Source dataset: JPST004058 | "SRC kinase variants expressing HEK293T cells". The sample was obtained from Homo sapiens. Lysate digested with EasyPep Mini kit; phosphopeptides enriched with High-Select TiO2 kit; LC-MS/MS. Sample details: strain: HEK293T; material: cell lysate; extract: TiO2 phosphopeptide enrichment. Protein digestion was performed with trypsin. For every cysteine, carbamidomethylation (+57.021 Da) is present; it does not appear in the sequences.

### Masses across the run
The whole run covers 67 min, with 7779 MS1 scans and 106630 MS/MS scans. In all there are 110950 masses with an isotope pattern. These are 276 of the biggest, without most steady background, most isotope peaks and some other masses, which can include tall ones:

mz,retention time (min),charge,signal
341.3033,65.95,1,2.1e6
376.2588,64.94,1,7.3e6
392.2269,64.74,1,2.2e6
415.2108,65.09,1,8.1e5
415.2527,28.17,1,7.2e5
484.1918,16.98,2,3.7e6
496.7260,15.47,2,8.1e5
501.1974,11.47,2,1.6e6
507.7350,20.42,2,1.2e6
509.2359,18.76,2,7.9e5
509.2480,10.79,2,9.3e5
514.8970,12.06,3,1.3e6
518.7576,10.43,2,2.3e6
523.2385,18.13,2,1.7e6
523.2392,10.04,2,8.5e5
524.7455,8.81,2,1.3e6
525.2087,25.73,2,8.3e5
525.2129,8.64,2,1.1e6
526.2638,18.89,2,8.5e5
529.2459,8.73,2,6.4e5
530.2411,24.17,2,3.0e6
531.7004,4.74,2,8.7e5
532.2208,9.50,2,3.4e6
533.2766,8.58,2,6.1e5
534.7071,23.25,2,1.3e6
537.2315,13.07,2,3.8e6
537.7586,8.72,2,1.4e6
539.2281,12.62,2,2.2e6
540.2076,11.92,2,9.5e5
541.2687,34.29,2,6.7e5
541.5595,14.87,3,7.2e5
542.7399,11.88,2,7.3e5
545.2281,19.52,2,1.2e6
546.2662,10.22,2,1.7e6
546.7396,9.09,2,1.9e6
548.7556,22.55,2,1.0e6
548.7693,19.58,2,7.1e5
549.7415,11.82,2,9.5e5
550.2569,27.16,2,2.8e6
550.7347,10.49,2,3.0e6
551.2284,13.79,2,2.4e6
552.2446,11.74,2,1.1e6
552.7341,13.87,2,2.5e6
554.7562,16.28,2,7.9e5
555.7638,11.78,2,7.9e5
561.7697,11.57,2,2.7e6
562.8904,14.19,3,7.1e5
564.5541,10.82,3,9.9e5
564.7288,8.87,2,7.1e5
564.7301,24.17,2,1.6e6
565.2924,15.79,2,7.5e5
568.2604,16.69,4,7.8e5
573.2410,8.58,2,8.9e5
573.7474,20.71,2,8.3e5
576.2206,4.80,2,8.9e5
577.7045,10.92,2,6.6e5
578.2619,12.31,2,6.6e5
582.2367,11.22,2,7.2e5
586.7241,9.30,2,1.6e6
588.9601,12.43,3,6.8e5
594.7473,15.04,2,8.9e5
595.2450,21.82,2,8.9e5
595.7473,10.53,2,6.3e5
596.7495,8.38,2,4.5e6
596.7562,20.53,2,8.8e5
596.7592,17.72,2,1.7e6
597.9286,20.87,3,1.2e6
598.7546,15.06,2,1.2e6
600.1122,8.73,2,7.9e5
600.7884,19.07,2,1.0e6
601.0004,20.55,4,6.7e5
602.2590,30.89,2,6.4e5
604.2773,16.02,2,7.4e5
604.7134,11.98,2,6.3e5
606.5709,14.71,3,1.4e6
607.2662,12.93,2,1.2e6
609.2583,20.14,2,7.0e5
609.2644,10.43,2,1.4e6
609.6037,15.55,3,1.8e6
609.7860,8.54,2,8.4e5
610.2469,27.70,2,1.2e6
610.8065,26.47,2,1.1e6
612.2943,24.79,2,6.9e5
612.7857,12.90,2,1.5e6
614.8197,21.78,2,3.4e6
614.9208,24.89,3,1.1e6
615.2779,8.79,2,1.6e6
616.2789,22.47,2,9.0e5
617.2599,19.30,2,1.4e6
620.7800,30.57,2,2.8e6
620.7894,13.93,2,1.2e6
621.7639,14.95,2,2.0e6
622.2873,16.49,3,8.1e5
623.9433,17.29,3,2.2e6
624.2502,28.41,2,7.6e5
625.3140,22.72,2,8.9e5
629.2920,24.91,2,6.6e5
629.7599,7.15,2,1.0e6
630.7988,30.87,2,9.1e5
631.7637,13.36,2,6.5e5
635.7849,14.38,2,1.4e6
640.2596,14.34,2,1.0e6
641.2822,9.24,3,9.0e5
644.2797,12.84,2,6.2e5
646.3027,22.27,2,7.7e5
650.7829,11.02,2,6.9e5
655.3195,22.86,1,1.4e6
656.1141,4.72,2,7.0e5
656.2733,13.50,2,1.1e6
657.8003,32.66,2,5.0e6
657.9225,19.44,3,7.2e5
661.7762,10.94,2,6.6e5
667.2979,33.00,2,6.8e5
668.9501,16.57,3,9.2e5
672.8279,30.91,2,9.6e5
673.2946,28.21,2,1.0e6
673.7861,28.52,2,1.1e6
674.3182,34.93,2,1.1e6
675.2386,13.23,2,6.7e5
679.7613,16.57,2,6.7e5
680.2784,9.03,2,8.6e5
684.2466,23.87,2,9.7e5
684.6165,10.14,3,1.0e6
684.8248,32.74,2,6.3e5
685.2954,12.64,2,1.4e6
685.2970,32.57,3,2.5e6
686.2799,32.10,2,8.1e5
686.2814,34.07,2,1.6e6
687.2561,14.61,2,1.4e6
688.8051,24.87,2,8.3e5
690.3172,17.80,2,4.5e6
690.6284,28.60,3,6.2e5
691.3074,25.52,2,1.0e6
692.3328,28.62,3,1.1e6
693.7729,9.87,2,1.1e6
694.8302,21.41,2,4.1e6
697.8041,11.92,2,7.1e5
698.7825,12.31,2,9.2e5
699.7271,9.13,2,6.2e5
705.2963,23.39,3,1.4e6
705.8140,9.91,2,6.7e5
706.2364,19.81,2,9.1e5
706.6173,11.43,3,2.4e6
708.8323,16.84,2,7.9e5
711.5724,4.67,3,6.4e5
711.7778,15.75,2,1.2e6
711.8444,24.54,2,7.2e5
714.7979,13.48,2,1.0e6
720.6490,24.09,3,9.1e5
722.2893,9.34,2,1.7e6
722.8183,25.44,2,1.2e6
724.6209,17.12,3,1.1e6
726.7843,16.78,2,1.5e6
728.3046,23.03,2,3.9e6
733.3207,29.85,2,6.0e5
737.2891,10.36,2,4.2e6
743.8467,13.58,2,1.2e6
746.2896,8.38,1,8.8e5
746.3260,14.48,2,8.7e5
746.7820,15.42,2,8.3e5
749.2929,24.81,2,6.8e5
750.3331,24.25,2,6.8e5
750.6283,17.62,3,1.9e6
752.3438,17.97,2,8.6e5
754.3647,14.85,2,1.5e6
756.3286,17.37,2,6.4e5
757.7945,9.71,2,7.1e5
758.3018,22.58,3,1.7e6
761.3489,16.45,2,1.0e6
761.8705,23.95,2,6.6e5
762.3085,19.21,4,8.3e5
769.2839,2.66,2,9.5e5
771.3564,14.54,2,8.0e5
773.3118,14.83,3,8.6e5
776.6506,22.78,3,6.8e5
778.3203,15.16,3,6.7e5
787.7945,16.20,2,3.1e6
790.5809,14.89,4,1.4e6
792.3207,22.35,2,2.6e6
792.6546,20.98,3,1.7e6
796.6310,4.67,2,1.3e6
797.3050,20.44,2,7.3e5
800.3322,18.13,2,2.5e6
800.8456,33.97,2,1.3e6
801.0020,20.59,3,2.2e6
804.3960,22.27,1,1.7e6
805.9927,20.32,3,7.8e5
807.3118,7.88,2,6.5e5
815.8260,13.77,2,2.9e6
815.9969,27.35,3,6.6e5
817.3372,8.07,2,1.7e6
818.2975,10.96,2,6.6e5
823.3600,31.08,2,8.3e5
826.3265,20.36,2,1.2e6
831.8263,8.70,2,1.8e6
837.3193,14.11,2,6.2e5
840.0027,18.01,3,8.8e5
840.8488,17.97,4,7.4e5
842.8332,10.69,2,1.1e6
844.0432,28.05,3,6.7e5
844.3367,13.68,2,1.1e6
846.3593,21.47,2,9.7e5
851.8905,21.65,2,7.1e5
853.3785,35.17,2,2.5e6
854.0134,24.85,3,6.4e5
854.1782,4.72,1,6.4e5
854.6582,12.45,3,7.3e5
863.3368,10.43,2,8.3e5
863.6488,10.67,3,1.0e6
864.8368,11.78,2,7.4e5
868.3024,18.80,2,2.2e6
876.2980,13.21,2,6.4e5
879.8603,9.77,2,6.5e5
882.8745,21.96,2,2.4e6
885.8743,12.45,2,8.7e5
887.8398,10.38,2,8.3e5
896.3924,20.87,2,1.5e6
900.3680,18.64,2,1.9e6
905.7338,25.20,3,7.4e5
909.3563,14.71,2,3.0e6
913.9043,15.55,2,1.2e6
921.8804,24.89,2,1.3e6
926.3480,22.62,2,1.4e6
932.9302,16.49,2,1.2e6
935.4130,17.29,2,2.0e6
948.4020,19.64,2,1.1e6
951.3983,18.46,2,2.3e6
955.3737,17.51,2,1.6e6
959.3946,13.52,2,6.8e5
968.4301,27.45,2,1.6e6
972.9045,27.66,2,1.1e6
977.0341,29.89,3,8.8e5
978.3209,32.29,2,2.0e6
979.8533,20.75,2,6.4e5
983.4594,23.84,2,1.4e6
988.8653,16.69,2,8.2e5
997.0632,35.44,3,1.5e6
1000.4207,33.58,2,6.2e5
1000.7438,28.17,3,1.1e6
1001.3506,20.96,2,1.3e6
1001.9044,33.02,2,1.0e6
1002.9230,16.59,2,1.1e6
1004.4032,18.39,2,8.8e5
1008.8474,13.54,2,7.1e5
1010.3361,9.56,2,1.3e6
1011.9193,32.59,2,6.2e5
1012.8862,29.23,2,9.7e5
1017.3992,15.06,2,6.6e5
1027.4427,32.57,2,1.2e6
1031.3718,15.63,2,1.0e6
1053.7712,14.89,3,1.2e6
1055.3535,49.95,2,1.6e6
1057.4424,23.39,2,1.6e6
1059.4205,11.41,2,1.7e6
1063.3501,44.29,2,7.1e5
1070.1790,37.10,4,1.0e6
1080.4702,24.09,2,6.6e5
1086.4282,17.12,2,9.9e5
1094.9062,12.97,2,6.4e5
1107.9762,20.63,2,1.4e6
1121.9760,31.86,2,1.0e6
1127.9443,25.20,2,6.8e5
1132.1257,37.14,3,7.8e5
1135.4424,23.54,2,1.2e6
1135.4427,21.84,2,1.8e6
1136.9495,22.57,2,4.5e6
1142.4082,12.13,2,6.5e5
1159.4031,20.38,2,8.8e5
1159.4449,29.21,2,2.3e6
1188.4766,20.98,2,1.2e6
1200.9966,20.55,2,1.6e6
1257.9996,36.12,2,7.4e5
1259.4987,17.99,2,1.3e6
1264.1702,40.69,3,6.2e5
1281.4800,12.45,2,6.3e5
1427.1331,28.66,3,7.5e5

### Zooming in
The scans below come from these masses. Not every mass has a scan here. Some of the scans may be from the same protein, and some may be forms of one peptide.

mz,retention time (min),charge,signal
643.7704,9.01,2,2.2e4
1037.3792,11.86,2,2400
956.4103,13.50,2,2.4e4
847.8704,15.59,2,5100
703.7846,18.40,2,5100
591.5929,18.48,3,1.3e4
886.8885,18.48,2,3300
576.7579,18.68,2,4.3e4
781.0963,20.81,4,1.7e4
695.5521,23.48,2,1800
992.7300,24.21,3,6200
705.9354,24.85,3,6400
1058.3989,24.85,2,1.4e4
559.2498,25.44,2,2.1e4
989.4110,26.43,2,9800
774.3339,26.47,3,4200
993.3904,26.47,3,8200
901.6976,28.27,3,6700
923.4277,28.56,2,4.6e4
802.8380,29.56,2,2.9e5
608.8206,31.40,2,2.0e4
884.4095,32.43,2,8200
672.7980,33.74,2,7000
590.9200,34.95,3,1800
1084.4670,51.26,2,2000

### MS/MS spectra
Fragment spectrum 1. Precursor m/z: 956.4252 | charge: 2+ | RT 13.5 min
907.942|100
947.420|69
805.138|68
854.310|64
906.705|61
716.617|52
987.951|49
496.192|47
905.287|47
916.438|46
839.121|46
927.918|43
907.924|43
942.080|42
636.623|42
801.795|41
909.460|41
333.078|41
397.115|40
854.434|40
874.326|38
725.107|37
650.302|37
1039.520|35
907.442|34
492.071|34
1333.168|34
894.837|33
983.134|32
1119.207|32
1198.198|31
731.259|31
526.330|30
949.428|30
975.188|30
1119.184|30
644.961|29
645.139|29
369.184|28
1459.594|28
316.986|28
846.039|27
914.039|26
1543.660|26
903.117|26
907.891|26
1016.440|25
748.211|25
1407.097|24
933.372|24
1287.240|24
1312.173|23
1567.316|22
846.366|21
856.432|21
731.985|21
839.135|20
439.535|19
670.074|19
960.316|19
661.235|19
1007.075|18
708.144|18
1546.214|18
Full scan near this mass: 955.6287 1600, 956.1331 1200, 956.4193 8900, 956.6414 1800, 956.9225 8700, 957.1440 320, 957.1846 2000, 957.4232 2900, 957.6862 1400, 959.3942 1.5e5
Best match: RPDHSGGS[Phospho]PSPPTSEPAR (0.40) / RPDHS[Phospho]GGSPSPPTSEPAR (0.15) / RPDHSGGSPS[Phospho]PPTSEPAR (0.05)
Too few site-determining ions to place the modification firmly.
Protein: Smad nuclear-interacting protein 1 (SNIP1, Q8TAD8), if the peptide is right
Identified fragments for the leading candidate:
947.420,precursor-H2O++
854.434,y(8)
874.326,b(8)
650.302,b(6)
907.442,precursor-H3PO4++
369.184,b(3)
1543.660,y(15)

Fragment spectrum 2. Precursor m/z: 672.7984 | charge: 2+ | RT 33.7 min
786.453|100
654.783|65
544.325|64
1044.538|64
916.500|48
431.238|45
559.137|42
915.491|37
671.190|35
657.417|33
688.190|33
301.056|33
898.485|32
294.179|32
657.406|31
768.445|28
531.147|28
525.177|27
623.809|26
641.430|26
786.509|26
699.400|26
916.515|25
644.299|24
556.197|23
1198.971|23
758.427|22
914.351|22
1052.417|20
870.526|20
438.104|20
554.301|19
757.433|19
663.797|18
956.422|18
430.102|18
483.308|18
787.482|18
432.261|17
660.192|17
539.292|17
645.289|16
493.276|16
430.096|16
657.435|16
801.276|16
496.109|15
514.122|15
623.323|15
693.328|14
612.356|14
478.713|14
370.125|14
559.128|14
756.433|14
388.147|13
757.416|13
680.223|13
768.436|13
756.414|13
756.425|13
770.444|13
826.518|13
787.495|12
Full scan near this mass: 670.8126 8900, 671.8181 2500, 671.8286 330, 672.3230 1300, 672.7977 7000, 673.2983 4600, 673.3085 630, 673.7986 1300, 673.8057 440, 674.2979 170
Best match: GY[Phospho]EEEIIHFK (0.99)
Protein: DNA repair protein RAD50 (RAD50, Q92878)
Identified fragments:
786.453,y(6)
544.325,y(4)
1044.538,y(8)
431.238,y(3)
559.137,b(4)
915.491,y(7)
688.190,b(5)
301.056,b(2)
294.179,y(2)
657.406,y(5)
531.147,a(4)
623.809,precursor-H3PO4++
644.299,y(9)++
914.351,b(7)
663.797,precursor-H2O++
430.102,b(3)
660.192,a(5)
493.276,int. EIIH
801.276,b(6)
768.436,y(6)-H2O

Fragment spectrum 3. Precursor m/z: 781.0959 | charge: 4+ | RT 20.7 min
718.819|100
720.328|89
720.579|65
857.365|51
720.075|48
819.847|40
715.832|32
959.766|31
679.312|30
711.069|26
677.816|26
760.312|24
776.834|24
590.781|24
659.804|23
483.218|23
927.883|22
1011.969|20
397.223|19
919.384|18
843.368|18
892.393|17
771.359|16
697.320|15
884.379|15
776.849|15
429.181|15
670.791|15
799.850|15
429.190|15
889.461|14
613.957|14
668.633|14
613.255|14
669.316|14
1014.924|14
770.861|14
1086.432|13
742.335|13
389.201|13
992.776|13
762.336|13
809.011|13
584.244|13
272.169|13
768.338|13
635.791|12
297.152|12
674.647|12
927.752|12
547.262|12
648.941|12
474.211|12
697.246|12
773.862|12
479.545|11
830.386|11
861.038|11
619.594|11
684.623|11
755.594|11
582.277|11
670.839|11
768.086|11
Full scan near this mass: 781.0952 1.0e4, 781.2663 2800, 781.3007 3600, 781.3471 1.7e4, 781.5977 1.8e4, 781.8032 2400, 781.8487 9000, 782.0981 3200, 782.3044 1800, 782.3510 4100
Best match: EDPQARPLEGSSSEDSPPEGQAPPSHS[Phospho]PR (0.75) / EDPQARPLEGSSSEDSPPEGQAPPS[Phospho]HSPR (0.15)
Too few site-determining ions to place the modification firmly.
Protein: General transcription factor 3C polypeptide 1 (GTF3C1, Q12789)
Identified fragments for the leading candidate:
718.819,y(13)++
720.328,y(27)++++ isotope
720.579,y(27)++++ 2nd isotope
857.365,y(7)
720.075,y(27)++++
819.847,y(15)++
959.766,y(27)+++
679.312,b(6)-H2O
677.816,b(13)++
760.312,y(6)
776.834,precursor-NH3++++
590.781,b(11)++
483.218,int. PEGQA
927.883,y(17)++
919.384,y(17)-NH3++
843.368,b(16)++
771.359,y(15)-H3PO4++ isotope
697.320,b(6)
884.379,y(16)++
799.850,b(15)++
429.190,y(7)++
889.461,b(8)-H2O
613.255,y(11)-NH3++
1014.924,y(19)++
770.861,y(15)-H3PO4++
742.335,b(14)++
762.336,y(14)++
809.011,y(23)+++
272.169,y(2)
547.262,b(10)++
479.545,y(13)+++
861.038,y(24)+++
582.277,b(11)-NH3++

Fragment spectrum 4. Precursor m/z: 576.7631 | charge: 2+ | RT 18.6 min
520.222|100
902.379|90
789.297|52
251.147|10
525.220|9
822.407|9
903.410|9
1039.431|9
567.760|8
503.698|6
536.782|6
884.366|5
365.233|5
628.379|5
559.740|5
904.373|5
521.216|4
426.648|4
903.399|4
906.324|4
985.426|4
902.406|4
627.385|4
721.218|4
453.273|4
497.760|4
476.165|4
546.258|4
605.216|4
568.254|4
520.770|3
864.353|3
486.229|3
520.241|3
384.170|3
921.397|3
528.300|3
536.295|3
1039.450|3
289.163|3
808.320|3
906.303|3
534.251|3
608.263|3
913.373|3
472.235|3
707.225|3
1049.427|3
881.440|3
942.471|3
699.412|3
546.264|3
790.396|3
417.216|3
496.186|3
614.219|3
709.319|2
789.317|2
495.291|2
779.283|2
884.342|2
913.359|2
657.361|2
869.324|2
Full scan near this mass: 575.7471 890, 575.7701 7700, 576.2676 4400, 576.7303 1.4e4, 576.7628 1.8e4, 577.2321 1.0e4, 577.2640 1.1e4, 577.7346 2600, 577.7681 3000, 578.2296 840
Best match: LHLY[Phospho]EQGGR (0.99)
Protein: Ubinuclein-1 (UBN1, Q9NPG3)
Identified fragments:
520.222,y(8)++
902.379,y(7)
789.297,y(6)
251.147,b(2)
1039.431,y(8)
567.760,precursor-H2O++
884.366,y(7)-H2O
904.373,b(7)-NH3
568.254,precursor-NH3++
864.353,b(6)
921.397,b(7)
289.163,y(3)
546.264,y(5)
417.216,y(4)
614.219,int. LY[Phospho]EQ

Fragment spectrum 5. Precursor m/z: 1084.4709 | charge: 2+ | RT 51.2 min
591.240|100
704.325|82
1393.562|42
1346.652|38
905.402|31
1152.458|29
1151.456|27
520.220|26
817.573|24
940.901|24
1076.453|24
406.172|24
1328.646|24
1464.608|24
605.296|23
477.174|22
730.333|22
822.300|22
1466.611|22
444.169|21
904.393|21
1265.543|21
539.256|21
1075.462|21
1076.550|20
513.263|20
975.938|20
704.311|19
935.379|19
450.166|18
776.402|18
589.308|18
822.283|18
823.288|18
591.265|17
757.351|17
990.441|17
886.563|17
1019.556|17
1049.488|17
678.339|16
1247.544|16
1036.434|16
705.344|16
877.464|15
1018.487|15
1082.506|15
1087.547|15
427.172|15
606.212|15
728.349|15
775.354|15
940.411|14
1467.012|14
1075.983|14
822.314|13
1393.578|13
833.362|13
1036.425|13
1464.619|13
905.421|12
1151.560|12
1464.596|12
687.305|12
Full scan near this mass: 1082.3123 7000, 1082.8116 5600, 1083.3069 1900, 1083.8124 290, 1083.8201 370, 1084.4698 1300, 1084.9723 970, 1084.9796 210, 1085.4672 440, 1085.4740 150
Best match: AAFDDAIAELDTLSEESY[Phospho]K (0.99)
Protein: 14-3-3 protein epsilon (YWHAE, P62258)
Identified fragments:
591.240,b(6)
704.325,b(7)
1346.652,b(13)
1152.458,y(9) isotope
1151.456,y(9)
1328.646,b(13)-H2O
477.174,y(3)
822.300,y(6)
904.393,b(9)
1075.462,precursor-H2O++
935.379,y(7)
757.351,b(8)-H2O
606.212,y(4)
775.354,b(8)
1393.578,y(11)
1036.425,y(8)
1464.619,y(12)

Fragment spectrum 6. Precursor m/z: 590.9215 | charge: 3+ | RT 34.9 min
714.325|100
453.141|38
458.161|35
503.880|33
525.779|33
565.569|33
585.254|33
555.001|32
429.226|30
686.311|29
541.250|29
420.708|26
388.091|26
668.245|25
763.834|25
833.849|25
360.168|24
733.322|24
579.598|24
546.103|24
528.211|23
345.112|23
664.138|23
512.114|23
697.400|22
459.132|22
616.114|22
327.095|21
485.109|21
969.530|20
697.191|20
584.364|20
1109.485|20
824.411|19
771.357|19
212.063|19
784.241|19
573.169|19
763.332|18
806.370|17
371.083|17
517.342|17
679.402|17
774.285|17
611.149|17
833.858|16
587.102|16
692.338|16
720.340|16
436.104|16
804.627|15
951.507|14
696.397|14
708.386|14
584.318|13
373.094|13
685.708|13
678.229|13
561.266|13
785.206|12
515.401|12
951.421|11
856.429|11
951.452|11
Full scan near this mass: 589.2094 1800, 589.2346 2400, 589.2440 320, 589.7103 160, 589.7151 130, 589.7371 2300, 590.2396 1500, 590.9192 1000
Best match: DNNGSY[Phospho]ALCLLHEGK (0.85) / DNNGS[Phospho]YALCLLHEGK (0.05)
Too few site-determining ions to place the modification firmly.
Protein: Tyrosine-protein kinase SYK (SYK, P43405)
Identified fragments for the leading candidate:
714.325,y(12)++
585.254,precursor-NH3+++
388.091,int. GSY[Phospho]
459.132,int. GSY[Phospho]A
327.095,b(3)-NH3
969.530,y(8)
771.357,y(13)++
212.063,b(2)-H2O
784.241,b(7)-H2O
951.507,y(8)-H2O
696.397,y(6)
785.206,b(7)-NH3
856.429,y(7)

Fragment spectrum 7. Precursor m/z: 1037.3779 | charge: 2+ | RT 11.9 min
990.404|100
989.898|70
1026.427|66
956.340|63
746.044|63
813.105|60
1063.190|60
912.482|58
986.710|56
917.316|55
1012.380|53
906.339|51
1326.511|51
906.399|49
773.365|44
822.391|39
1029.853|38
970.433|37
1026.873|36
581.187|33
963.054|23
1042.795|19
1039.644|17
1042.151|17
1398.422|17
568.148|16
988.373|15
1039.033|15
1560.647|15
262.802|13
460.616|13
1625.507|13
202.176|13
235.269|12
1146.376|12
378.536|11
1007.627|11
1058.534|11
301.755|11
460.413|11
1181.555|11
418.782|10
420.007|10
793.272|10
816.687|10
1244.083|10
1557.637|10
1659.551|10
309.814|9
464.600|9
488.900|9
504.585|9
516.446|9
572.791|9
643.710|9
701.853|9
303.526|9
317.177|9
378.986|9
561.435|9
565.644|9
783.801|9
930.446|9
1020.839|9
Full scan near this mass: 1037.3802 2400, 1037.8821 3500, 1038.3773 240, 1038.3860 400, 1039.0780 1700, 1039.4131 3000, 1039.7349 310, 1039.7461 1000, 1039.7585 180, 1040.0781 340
Best match: none found

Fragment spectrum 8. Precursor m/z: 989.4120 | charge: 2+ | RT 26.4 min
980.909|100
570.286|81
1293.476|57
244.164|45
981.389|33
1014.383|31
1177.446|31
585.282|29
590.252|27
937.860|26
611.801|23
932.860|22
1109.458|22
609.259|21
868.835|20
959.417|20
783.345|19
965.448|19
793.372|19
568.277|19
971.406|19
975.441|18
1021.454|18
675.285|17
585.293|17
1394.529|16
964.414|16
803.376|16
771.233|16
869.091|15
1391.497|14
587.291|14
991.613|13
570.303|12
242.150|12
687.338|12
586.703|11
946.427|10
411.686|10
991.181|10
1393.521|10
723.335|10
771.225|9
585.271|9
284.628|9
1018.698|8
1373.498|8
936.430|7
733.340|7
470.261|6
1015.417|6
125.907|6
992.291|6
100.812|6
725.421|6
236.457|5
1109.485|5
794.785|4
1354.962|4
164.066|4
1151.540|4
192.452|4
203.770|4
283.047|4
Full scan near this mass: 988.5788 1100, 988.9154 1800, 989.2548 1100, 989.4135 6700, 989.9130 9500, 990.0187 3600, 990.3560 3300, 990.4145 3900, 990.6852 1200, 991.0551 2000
Best match: LQDLDTDYGSGY[Phospho]PNDPK (0.75) / LQDLDTDYGS[Phospho]GYPNDPK (0.15) / LQDLDTDY[Phospho]GSGYPNDPK (0.05)
Too few site-determining ions to place the modification firmly.
Protein: Ribonuclease H2 subunit A (RNASEH2A, O75792)
Identified fragments for the leading candidate:
980.909,precursor-NH3++
570.286,y(5)
244.164,y(2)
1014.383,y(9)
1177.446,y(10)
932.860,y(16)++
868.835,y(15)++
783.345,b(7)-H2O
1021.454,b(9)
585.293,b(5)
1394.529,y(12) isotope
964.414,b(8)
1391.497,b(12)-NH3
242.150,b(2)
946.427,b(8)-H2O
1393.521,y(12)
936.430,a(8)
470.261,b(4)

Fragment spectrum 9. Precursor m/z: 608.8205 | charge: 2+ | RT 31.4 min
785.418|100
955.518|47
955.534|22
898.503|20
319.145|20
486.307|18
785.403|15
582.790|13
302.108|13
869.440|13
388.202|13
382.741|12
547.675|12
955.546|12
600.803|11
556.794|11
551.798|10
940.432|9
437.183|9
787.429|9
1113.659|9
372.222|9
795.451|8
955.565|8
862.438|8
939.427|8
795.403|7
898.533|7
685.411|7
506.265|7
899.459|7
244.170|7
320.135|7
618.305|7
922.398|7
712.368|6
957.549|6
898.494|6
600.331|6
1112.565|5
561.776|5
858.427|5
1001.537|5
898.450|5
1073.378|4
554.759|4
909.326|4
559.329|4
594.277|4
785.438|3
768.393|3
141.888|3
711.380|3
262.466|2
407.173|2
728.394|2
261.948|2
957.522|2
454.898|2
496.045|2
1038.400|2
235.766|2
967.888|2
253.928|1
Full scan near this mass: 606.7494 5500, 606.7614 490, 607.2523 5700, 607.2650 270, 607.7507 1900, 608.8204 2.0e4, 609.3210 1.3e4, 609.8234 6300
Best match: NFGIGQDIQPK (0.99)
Protein: Large ribosomal subunit protein eL8 (RPL7A, P62424)
Identified fragments:
785.418,y(7)
955.518,y(9)
898.503,y(8)
319.145,b(3)
302.108,b(3)-NH3
551.798,y(10)++
372.222,y(3)
244.170,y(2)
600.331,y(5)
768.393,y(7)-NH3
711.380,y(6)-NH3
728.394,y(6)

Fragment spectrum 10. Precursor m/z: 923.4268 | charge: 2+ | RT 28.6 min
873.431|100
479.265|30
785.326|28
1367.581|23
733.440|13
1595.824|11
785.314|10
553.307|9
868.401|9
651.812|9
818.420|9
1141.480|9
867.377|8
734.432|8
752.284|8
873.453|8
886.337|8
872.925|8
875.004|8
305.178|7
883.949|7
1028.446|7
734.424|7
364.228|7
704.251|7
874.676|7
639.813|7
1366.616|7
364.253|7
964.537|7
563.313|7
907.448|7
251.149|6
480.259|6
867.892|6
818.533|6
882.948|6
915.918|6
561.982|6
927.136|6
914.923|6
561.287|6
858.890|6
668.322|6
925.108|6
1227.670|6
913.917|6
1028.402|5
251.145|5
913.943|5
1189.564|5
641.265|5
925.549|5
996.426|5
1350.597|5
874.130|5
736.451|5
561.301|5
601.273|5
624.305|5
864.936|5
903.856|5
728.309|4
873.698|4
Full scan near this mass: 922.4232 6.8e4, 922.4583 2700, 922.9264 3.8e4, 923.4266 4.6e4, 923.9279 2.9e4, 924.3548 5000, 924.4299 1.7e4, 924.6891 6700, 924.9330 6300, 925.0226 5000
Best match: IHIDPEIQDGS[Phospho]PTTSR (0.60) / IHIDPEIQDGSPTTS[Phospho]R (0.20) / IHIDPEIQDGSPTT[Phospho]SR (0.10) / IHIDPEIQDGSPT[Phospho]TSR (0.05)
Too few site-determining ions to place the modification firmly.
Protein: PDZ and LIM domain protein 4 (PDLIM4, P50479)
Identified fragments for the leading candidate:
479.265,b(4)
1367.581,y(12)
785.314,y(7)
1141.480,y(10)
364.228,b(3)
251.149,b(2)
914.923,precursor-NH3++
1028.402,y(9)
561.301,y(5)
728.309,y(6)

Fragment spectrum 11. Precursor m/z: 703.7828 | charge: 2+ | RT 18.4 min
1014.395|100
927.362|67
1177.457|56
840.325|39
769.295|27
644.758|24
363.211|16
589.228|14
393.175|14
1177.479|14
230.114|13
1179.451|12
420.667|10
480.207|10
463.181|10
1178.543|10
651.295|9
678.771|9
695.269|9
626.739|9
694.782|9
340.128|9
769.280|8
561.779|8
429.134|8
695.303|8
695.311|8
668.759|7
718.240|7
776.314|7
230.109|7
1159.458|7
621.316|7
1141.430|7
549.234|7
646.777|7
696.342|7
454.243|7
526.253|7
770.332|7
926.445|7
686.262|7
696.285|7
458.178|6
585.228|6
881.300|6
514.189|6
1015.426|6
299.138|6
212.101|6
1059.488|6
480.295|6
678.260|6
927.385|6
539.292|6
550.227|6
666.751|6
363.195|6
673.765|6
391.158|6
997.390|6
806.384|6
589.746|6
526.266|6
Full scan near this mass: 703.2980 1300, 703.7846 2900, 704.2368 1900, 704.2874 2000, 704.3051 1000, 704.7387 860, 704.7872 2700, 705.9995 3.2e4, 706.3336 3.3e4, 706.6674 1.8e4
Best match: TQYSSAY[Phospho]YTSR (0.98)
Protein: Isoform 3 of Serine/arginine-rich splicing factor 10 (SRSF10, O75494-3)
Identified fragments:
1014.395,y(8)
927.362,y(7)
1177.457,y(9)
840.325,y(6)
769.295,y(5)
644.758,y(10)-NH3++
589.228,y(9)++
393.175,b(3)
230.114,b(2)
420.667,y(6)++
480.207,b(4)
463.181,b(4)-NH3
695.269,precursor-NH3++
694.782,precursor-H2O++
1159.458,y(9)-H2O
549.234,b(5)-H2O
881.300,b(7)
212.101,b(2)-H2O
363.195,y(3)
526.266,y(4)

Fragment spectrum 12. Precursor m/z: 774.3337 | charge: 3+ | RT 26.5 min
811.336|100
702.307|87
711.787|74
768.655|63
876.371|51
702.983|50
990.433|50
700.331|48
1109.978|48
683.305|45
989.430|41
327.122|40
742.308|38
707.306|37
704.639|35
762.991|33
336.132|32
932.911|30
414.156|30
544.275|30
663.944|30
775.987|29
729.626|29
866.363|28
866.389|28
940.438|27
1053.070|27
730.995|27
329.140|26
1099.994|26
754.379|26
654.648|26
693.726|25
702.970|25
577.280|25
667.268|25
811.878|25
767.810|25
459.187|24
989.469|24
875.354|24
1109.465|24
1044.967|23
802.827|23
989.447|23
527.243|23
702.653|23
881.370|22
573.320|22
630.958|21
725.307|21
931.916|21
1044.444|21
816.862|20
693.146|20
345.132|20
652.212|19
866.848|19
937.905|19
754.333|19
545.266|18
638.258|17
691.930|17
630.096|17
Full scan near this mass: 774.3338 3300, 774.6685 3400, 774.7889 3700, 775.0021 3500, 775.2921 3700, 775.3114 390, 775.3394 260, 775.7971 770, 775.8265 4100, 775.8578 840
Best match: DTQNLQAQEEEREFY[Phospho]NAR (0.60)
Protein: Smad nuclear-interacting protein 1 (SNIP1, Q8TAD8), if the peptide is right
Identified fragments:
811.336,y(12)++
702.307,y(16)+++
711.787,y(10)++
768.655,precursor-NH3+++
700.331,b(6)
683.305,b(6)-NH3
866.363,y(13)-H2O++
459.187,b(4)
875.354,y(13)++
802.827,y(12)-NH3++
931.916,y(14)++
1044.444,y(16)-NH3++
866.848,y(13)-NH3++
754.333,b(7)-NH3
638.258,y(9)-H2O++

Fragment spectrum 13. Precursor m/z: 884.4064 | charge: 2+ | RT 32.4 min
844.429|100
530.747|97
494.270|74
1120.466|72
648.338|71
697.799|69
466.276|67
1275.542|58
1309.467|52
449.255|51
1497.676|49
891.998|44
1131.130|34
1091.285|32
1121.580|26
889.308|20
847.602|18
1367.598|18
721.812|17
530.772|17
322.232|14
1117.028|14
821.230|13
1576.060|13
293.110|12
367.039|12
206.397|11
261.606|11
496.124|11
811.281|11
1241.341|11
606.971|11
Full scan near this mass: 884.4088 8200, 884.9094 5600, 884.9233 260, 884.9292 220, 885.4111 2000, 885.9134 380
Best match: ALATHPGISFY[Phospho]EEPR (0.55)
Protein: General transcription factor 3C polypeptide 1 (GTF3C1, Q12789), if the peptide is right
Identified fragments:
494.270,b(5)
1120.466,y(8)
648.338,b(7)
697.799,y(11)-NH3++
466.276,a(5)
1367.598,b(12)

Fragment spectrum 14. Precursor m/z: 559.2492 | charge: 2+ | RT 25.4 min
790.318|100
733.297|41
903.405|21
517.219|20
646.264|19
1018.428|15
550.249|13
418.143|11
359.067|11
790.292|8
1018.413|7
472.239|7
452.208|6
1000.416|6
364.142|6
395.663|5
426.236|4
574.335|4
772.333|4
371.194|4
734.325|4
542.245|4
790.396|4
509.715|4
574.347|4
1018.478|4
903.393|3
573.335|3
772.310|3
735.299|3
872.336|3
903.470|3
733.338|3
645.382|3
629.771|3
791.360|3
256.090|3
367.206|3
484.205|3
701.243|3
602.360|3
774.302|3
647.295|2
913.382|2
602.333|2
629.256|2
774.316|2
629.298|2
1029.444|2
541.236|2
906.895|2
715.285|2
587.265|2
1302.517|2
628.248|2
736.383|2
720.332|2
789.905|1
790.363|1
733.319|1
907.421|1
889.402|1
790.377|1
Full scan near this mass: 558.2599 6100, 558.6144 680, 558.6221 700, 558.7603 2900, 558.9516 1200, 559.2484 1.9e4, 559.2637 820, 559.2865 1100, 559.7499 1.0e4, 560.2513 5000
Best match: VDLGSEVY[Phospho]R (0.99)
Protein: PDZ and LIM domain protein 4 (PDLIM4, P50479)
Identified fragments:
790.318,y(6)
733.297,y(5)
517.219,y(3)
646.264,y(4)
1018.428,y(8)
550.249,precursor-H2O++
418.143,y(2)
472.239,b(5)
452.208,y(7)++
1000.416,y(8)-H2O
395.663,y(6)++
509.715,y(8)++
903.393,y(7)
772.310,y(6)-H2O
715.285,y(5)-H2O
628.248,y(4)-H2O

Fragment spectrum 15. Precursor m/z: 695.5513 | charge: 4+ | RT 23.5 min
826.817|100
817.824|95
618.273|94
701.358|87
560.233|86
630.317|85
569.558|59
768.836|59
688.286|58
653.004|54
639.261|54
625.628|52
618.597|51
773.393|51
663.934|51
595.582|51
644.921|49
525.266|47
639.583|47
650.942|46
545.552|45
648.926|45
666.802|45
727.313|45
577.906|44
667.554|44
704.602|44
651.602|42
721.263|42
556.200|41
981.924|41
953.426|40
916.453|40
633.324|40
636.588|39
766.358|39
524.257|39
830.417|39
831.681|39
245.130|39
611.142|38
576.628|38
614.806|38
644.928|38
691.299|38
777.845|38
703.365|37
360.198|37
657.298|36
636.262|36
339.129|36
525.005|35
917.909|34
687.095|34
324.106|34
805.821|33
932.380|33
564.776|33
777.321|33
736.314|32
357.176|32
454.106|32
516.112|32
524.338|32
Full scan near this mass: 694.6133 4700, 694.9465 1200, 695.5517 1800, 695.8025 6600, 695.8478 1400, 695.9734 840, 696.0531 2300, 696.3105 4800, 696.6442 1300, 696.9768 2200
Best match: S[Phospho]RS[Phospho]HTSEGAHLDITPNSGAAGNSAGPK (0.25) / S[Phospho]RSHTS[Phospho]EGAHLDITPNSGAAGNSAGPK (0.15) / S[Phospho]RSHTSEGAHLDIT[Phospho]PNSGAAGNSAGPK (0.10) / S[Phospho]RSHT[Phospho]SEGAHLDITPNSGAAGNSAGPK (0.10)
Too few site-determining ions to place the modification firmly.
Protein: Protein NDRG1 (NDRG1, Q92597), if the peptide is right
Identified fragments for the leading candidate:
826.817,b(14)++
817.824,b(14)-H2O++
701.358,y(8)
630.317,y(7)
650.942,b(17)+++
727.313,b(13)-H3PO4++
916.453,y(11)
611.142,b(4)-NH3
614.806,y(14)++
691.299,precursor-NH3++++
777.845,b(14)-H3PO4++
324.106,b(2)
932.380,b(16)++
736.314,b(21)+++

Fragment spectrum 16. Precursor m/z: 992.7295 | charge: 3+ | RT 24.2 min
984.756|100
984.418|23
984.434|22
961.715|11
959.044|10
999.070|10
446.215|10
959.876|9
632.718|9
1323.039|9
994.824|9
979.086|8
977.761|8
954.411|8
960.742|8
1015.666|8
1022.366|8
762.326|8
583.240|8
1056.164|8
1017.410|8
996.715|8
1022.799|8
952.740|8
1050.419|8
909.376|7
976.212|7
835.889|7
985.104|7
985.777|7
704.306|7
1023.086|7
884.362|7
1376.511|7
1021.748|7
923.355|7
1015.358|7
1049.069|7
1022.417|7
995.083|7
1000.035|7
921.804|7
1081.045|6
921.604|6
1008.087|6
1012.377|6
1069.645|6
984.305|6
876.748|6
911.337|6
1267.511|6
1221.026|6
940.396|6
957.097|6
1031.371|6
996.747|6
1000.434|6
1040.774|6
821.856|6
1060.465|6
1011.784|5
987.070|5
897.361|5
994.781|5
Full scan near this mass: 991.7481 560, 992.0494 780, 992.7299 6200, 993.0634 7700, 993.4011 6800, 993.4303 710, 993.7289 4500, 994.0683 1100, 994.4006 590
Best match: SHSDNDRPNCSWNTQY[Phospho]SSAYYTSR (0.20) / S[Phospho]HSDNDRPNCSWNTQYSSAYYTSR (0.10) / SHSDNDRPNCSWNTQYSSAY[Phospho]YTSR (0.10) / SHSDNDRPNCSWNTQYSSAYY[Phospho]TSR (0.05)
Too few site-determining ions to place the modification firmly.
Protein: Isoform 3 of Serine/arginine-rich splicing factor 10 (SRSF10, O75494-3), if the peptide is right
Identified fragments for the leading candidate:
909.376,b(8)
987.070,precursor-NH3+++
897.361,y(14)++

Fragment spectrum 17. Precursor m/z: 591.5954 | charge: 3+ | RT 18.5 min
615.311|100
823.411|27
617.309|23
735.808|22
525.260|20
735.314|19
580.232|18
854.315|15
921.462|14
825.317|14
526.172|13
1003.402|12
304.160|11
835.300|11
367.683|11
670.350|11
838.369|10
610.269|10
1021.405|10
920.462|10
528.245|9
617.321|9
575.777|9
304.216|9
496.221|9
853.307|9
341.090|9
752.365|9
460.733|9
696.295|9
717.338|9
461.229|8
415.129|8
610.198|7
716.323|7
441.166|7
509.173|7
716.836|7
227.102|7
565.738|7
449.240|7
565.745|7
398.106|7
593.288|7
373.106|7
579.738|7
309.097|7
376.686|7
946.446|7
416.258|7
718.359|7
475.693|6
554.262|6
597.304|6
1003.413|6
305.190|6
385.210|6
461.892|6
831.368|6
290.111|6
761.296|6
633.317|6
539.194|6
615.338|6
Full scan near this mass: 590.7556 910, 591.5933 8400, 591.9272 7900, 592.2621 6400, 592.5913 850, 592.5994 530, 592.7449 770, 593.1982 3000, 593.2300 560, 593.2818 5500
Best match: PY[Phospho]GAGPTEPAHPVDER (0.99)
Protein: Fidgetin-like protein 1 (FIGNL1, Q6PIW4)
Identified fragments:
615.311,y(5)
823.411,y(7)
617.309,int. PAHPVD
525.260,y(9)++
735.314,b(14)++
825.317,a(8)
526.172,b(5)
1003.402,b(10)-H2O
304.160,y(2)
835.300,b(8)-H2O
367.683,y(6)-H2O++
838.369,y(15)++
1021.405,b(10)
920.462,y(8)
575.777,y(10)++
853.307,b(8)
341.090,b(2)
752.365,y(6)
460.733,y(8)++
717.338,y(14)++ isotope
716.836,y(14)++
227.102,int. EP
398.106,b(3)
579.738,b(11)++
376.686,y(6)++
597.304,y(5)-H2O

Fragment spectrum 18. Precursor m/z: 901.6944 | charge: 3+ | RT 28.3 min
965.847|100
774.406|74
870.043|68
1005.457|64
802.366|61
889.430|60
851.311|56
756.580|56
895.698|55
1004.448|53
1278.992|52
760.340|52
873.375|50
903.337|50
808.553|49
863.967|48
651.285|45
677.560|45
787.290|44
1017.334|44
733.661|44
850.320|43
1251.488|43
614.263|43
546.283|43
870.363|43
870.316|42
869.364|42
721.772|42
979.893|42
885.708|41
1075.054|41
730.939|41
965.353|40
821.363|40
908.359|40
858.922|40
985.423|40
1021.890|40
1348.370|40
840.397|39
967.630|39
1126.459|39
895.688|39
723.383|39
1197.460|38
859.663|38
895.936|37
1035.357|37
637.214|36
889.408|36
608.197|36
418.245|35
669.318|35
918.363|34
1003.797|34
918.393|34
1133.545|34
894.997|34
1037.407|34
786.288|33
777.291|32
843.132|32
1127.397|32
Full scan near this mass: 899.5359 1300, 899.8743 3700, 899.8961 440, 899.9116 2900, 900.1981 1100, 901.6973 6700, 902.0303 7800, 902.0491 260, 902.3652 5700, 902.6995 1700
Best match: S[Phospho]LGKDGSLEDDEDEEDDLDEGVGGK (0.50) / SLGKDGS[Phospho]LEDDEDEEDDLDEGVGGK (0.35)
Too few site-determining ions to place the modification firmly.
Protein: General transcription factor 3C polypeptide 1 (GTF3C1, Q12789)
Identified fragments for the leading candidate:
774.406,y(8)
1005.457,y(10) isotope
889.430,y(9)
1004.448,y(10)
1278.992,b(24)++
850.320,b(15)++
546.283,y(6)
965.353,b(17)++
821.363,b(8)-NH3
1021.890,b(18)++
895.688,precursor-H2O+++
1197.460,b(11)
777.291,b(14)-NH3++

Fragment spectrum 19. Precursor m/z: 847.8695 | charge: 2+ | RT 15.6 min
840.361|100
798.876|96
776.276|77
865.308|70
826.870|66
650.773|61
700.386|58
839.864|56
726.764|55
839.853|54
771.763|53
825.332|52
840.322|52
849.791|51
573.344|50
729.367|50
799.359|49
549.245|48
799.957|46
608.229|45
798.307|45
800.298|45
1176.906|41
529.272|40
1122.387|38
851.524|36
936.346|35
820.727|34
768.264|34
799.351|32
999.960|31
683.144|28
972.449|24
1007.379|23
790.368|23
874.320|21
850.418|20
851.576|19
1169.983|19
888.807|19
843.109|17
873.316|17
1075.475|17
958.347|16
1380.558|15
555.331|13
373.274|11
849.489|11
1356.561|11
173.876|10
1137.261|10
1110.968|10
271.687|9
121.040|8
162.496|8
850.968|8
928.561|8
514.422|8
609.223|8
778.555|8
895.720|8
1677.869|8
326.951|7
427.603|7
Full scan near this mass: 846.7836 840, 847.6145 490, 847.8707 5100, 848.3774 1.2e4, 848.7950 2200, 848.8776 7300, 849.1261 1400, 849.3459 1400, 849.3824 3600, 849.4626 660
Best match: TNYNDRY[Phospho]DEIRR (0.80) / TNY[Phospho]NDRYDEIRR (0.10)
Too few site-determining ions to place the modification firmly.
Protein: Large ribosomal subunit protein eL8 (RPL7A, P62424)
Identified fragments for the leading candidate:
798.876,precursor-H3PO4++
573.344,y(4)
608.229,b(5)
1122.387,b(8)
1007.379,b(7)
555.331,y(4)-H2O

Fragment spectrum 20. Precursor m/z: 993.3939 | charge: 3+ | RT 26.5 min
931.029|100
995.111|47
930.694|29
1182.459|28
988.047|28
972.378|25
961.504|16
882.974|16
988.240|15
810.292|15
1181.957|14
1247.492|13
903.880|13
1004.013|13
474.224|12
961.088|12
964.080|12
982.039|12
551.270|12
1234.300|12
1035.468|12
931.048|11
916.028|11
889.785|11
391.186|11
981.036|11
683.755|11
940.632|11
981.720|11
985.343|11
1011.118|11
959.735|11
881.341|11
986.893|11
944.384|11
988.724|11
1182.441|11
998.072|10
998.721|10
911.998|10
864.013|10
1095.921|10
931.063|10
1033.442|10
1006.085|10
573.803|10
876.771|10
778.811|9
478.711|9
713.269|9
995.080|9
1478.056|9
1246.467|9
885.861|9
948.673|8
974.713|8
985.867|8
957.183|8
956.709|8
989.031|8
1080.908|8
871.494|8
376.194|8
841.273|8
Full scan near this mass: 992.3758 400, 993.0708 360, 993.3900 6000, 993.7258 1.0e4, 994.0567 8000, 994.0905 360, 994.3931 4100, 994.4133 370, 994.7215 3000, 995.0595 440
Best match: TSPSDGAMANYESTEVMGDGES[Phospho]AHDSPR (0.20) / TSPSDGAMANYESTEVMGDGESAHDS[Phospho]PR (0.15) / TSPSDGAMANY[Phospho]ESTEVMGDGESAHDSPR (0.15)
Too few site-determining ions to place the modification firmly.
Protein: Isoform 2 of GTPase-activating protein and VPS9 domain-containing protein 1 (GAPVD1, Q14C86-2) (or a close relative), if the peptide is right
Identified fragments for the leading candidate:
930.694,y(26)+++
1182.459,y(21)++ isotope
1181.957,y(21)++
474.224,y(4)
1080.908,y(19)++

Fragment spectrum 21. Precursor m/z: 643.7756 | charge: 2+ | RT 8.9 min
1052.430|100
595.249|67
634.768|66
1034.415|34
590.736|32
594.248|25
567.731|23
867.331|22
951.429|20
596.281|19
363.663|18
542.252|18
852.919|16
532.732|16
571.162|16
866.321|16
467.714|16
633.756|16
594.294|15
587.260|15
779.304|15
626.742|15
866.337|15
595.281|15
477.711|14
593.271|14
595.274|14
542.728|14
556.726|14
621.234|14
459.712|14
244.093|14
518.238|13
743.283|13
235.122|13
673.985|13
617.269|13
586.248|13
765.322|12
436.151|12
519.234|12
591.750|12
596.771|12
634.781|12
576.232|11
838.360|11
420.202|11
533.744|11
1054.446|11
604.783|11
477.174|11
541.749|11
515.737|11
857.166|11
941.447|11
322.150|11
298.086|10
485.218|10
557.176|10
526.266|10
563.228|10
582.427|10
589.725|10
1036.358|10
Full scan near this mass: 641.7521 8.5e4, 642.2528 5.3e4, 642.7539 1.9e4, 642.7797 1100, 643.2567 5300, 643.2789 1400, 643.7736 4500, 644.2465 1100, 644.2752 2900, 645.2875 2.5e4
Best match: PHSVSSAGSSY[Phospho]K (0.99)
Protein: Ubinuclein-1 (UBN1, Q9NPG3)
Identified fragments:
1052.430,y(10)
595.249,y(11)++
634.768,precursor-H2O++
1034.415,y(10)-H2O
779.304,y(7)
866.337,y(8)
595.281,b(6)
621.234,y(5)
235.122,b(2)
586.248,y(11)-H2O++
477.174,y(3)
322.150,b(3)

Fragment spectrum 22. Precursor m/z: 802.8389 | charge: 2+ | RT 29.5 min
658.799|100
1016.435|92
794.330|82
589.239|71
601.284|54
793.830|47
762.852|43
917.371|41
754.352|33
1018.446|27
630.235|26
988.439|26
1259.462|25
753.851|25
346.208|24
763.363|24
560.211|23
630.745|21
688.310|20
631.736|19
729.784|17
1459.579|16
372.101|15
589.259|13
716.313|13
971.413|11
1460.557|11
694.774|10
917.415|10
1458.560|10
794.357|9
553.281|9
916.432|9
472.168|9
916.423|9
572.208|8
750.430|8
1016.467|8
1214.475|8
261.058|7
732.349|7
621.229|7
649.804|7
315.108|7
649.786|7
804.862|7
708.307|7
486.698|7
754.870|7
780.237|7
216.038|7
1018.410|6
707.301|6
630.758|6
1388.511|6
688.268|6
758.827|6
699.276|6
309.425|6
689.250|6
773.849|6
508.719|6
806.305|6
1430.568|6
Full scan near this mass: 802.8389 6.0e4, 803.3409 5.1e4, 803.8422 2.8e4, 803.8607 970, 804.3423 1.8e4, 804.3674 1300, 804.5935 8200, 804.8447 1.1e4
Best match: [Acetyl]-MDDREDLVY[Phospho]QAK (0.99)
Protein: 14-3-3 protein epsilon (YWHAE, P62258)
Identified fragments:
658.799,y(10)++
1016.435,b(8)
794.330,precursor-NH3++
589.239,y(4)
601.284,y(9)++
793.830,precursor-H2O++
917.371,b(7)
754.352,precursor-H3PO4++ isotope
630.235,b(9)++
988.439,a(8)
1259.462,b(9)
753.851,precursor-H3PO4++
346.208,y(3)
560.211,b(4)
688.310,y(5)
729.784,b(11)++
716.313,y(11)++
1458.560,b(11)
916.423,y(7)
572.208,y(4)-NH3
621.229,b(9)-H2O++
649.786,y(10)-H2O++
707.301,y(11)-H2O++
689.250,b(5)
508.719,b(8)++
1430.568,a(11)

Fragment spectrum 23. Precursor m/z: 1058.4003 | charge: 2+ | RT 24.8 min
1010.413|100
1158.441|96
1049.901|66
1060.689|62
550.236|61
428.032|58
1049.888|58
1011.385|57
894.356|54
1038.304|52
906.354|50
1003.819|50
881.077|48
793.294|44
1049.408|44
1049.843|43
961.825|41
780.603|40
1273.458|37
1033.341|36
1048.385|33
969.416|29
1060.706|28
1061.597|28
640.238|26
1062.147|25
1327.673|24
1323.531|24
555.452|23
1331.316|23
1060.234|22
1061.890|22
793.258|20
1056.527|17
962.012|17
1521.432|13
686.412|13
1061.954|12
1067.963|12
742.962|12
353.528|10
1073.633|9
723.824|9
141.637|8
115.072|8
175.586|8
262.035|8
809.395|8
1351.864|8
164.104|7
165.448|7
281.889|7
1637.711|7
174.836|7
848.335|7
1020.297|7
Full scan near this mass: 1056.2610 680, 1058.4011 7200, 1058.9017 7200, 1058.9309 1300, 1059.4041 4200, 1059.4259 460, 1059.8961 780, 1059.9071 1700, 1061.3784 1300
Best match: LDSY[Phospho]VNADHDLY[Phospho]CNTR (0.85) / LDS[Phospho]YVNADHDLY[Phospho]CNTR (0.05)
Too few site-determining ions to place the modification firmly.
Protein: Gem-associated protein 8 (GEMIN8, Q9NWZ8)
Identified fragments for the leading candidate:
1158.441,y(8)
1049.901,precursor-H2O++ isotope
550.236,y(4)
1049.888,precursor-NH3++
906.354,y(6)
1049.408,precursor-H2O++
1273.458,y(9)
640.238,b(5)-H2O
1323.531,b(11)
793.258,y(5)

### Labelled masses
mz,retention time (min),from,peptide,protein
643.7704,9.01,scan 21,PHSVSSAGSSY[Phospho]K,UBN1
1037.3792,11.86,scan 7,not assigned,-
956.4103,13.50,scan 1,RPDHSGGS[Phospho]PSPPTSEPAR (only a guess),"SNIP1, if the peptide is right"
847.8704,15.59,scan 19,TNYNDRY[Phospho]DEIRR (site uncertain),RPL7A
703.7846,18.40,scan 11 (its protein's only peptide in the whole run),TQYSSAY[Phospho]YTSR,SRSF10 (rests on one peptide)
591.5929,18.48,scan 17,PY[Phospho]GAGPTEPAHPVDER,FIGNL1
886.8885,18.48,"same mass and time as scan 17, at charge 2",PY[Phospho]GAGPTEPAHPVDER,FIGNL1
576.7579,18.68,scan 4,LHLY[Phospho]EQGGR,UBN1
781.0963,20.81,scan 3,EDPQARPLEGSSSEDSPPEGQAPPSHS[Phospho]PR (site uncertain),GTF3C1
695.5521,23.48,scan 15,S[Phospho]RS[Phospho]HTSEGAHLDITPNSGAAGNSAGPK (only a guess),"NDRG1, if the peptide is right"
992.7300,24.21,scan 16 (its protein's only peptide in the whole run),SHSDNDRPNCSWNTQY[Phospho]SSAYYTSR (only a guess),"SRSF10, if the peptide is right (rests on one peptide)"
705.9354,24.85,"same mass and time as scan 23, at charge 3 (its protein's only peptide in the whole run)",LDSY[Phospho]VNADHDLY[Phospho]CNTR (site uncertain),GEMIN8 (rests on one peptide)
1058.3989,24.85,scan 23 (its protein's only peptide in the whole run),LDSY[Phospho]VNADHDLY[Phospho]CNTR (site uncertain),GEMIN8 (rests on one peptide)
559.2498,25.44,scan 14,VDLGSEVY[Phospho]R,PDLIM4
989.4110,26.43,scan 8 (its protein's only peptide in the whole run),LQDLDTDYGSGY[Phospho]PNDPK (site uncertain),RNASEH2A (rests on one peptide)
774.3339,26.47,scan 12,DTQNLQAQEEEREFY[Phospho]NAR (uncertain),"SNIP1, if the peptide is right"
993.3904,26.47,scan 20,TSPSDGAMANYESTEVMGDGES[Phospho]AHDSPR (only a guess),"GAPVD1 (or a close relative), if the peptide is right"
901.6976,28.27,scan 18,S[Phospho]LGKDGSLEDDEDEEDDLDEGVGGK (site uncertain),GTF3C1
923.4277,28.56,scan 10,IHIDPEIQDGS[Phospho]PTTSR (site uncertain),PDLIM4
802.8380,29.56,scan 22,[Acetyl]-MDDREDLVY[Phospho]QAK,YWHAE
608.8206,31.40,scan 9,NFGIGQDIQPK,RPL7A
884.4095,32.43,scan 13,ALATHPGISFY[Phospho]EEPR (uncertain),"GTF3C1, if the peptide is right"
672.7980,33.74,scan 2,GY[Phospho]EEEIIHFK,RAD50
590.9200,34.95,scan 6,DNNGSY[Phospho]ALCLLHEGK (site uncertain),SYK
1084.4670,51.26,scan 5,AAFDDAIAELDTLSEESY[Phospho]K,YWHAE

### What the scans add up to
- Scans 3 and 18: 2 peptides of General transcription factor 3C polypeptide 1 (GTF3C1, Q12789). These scans cover residues 1605-1629 and 1830-1858 of its 2109 residues. Scan 13 may belong here too.
- Scans 4 and 21: 2 peptides of Ubinuclein-1 (UBN1, Q9NPG3). These scans cover residues 432-440 and 889-900 of its 1134 residues.
- Scans 5 and 22: 2 peptides of 14-3-3 protein epsilon (YWHAE, P62258). These scans cover residues 1-12 and 197-215 of its 255 residues.
- Scans 9 and 19: 2 peptides of Large ribosomal subunit protein eL8 (RPL7A, P62424). These scans cover residues 38-48 and 224-235 of its 266 residues.
- Scans 10 and 14: 2 peptides of PDZ and LIM domain protein 4 (PDLIM4, P50479). These scans cover residues 102-117 and 184-192 of its 330 residues.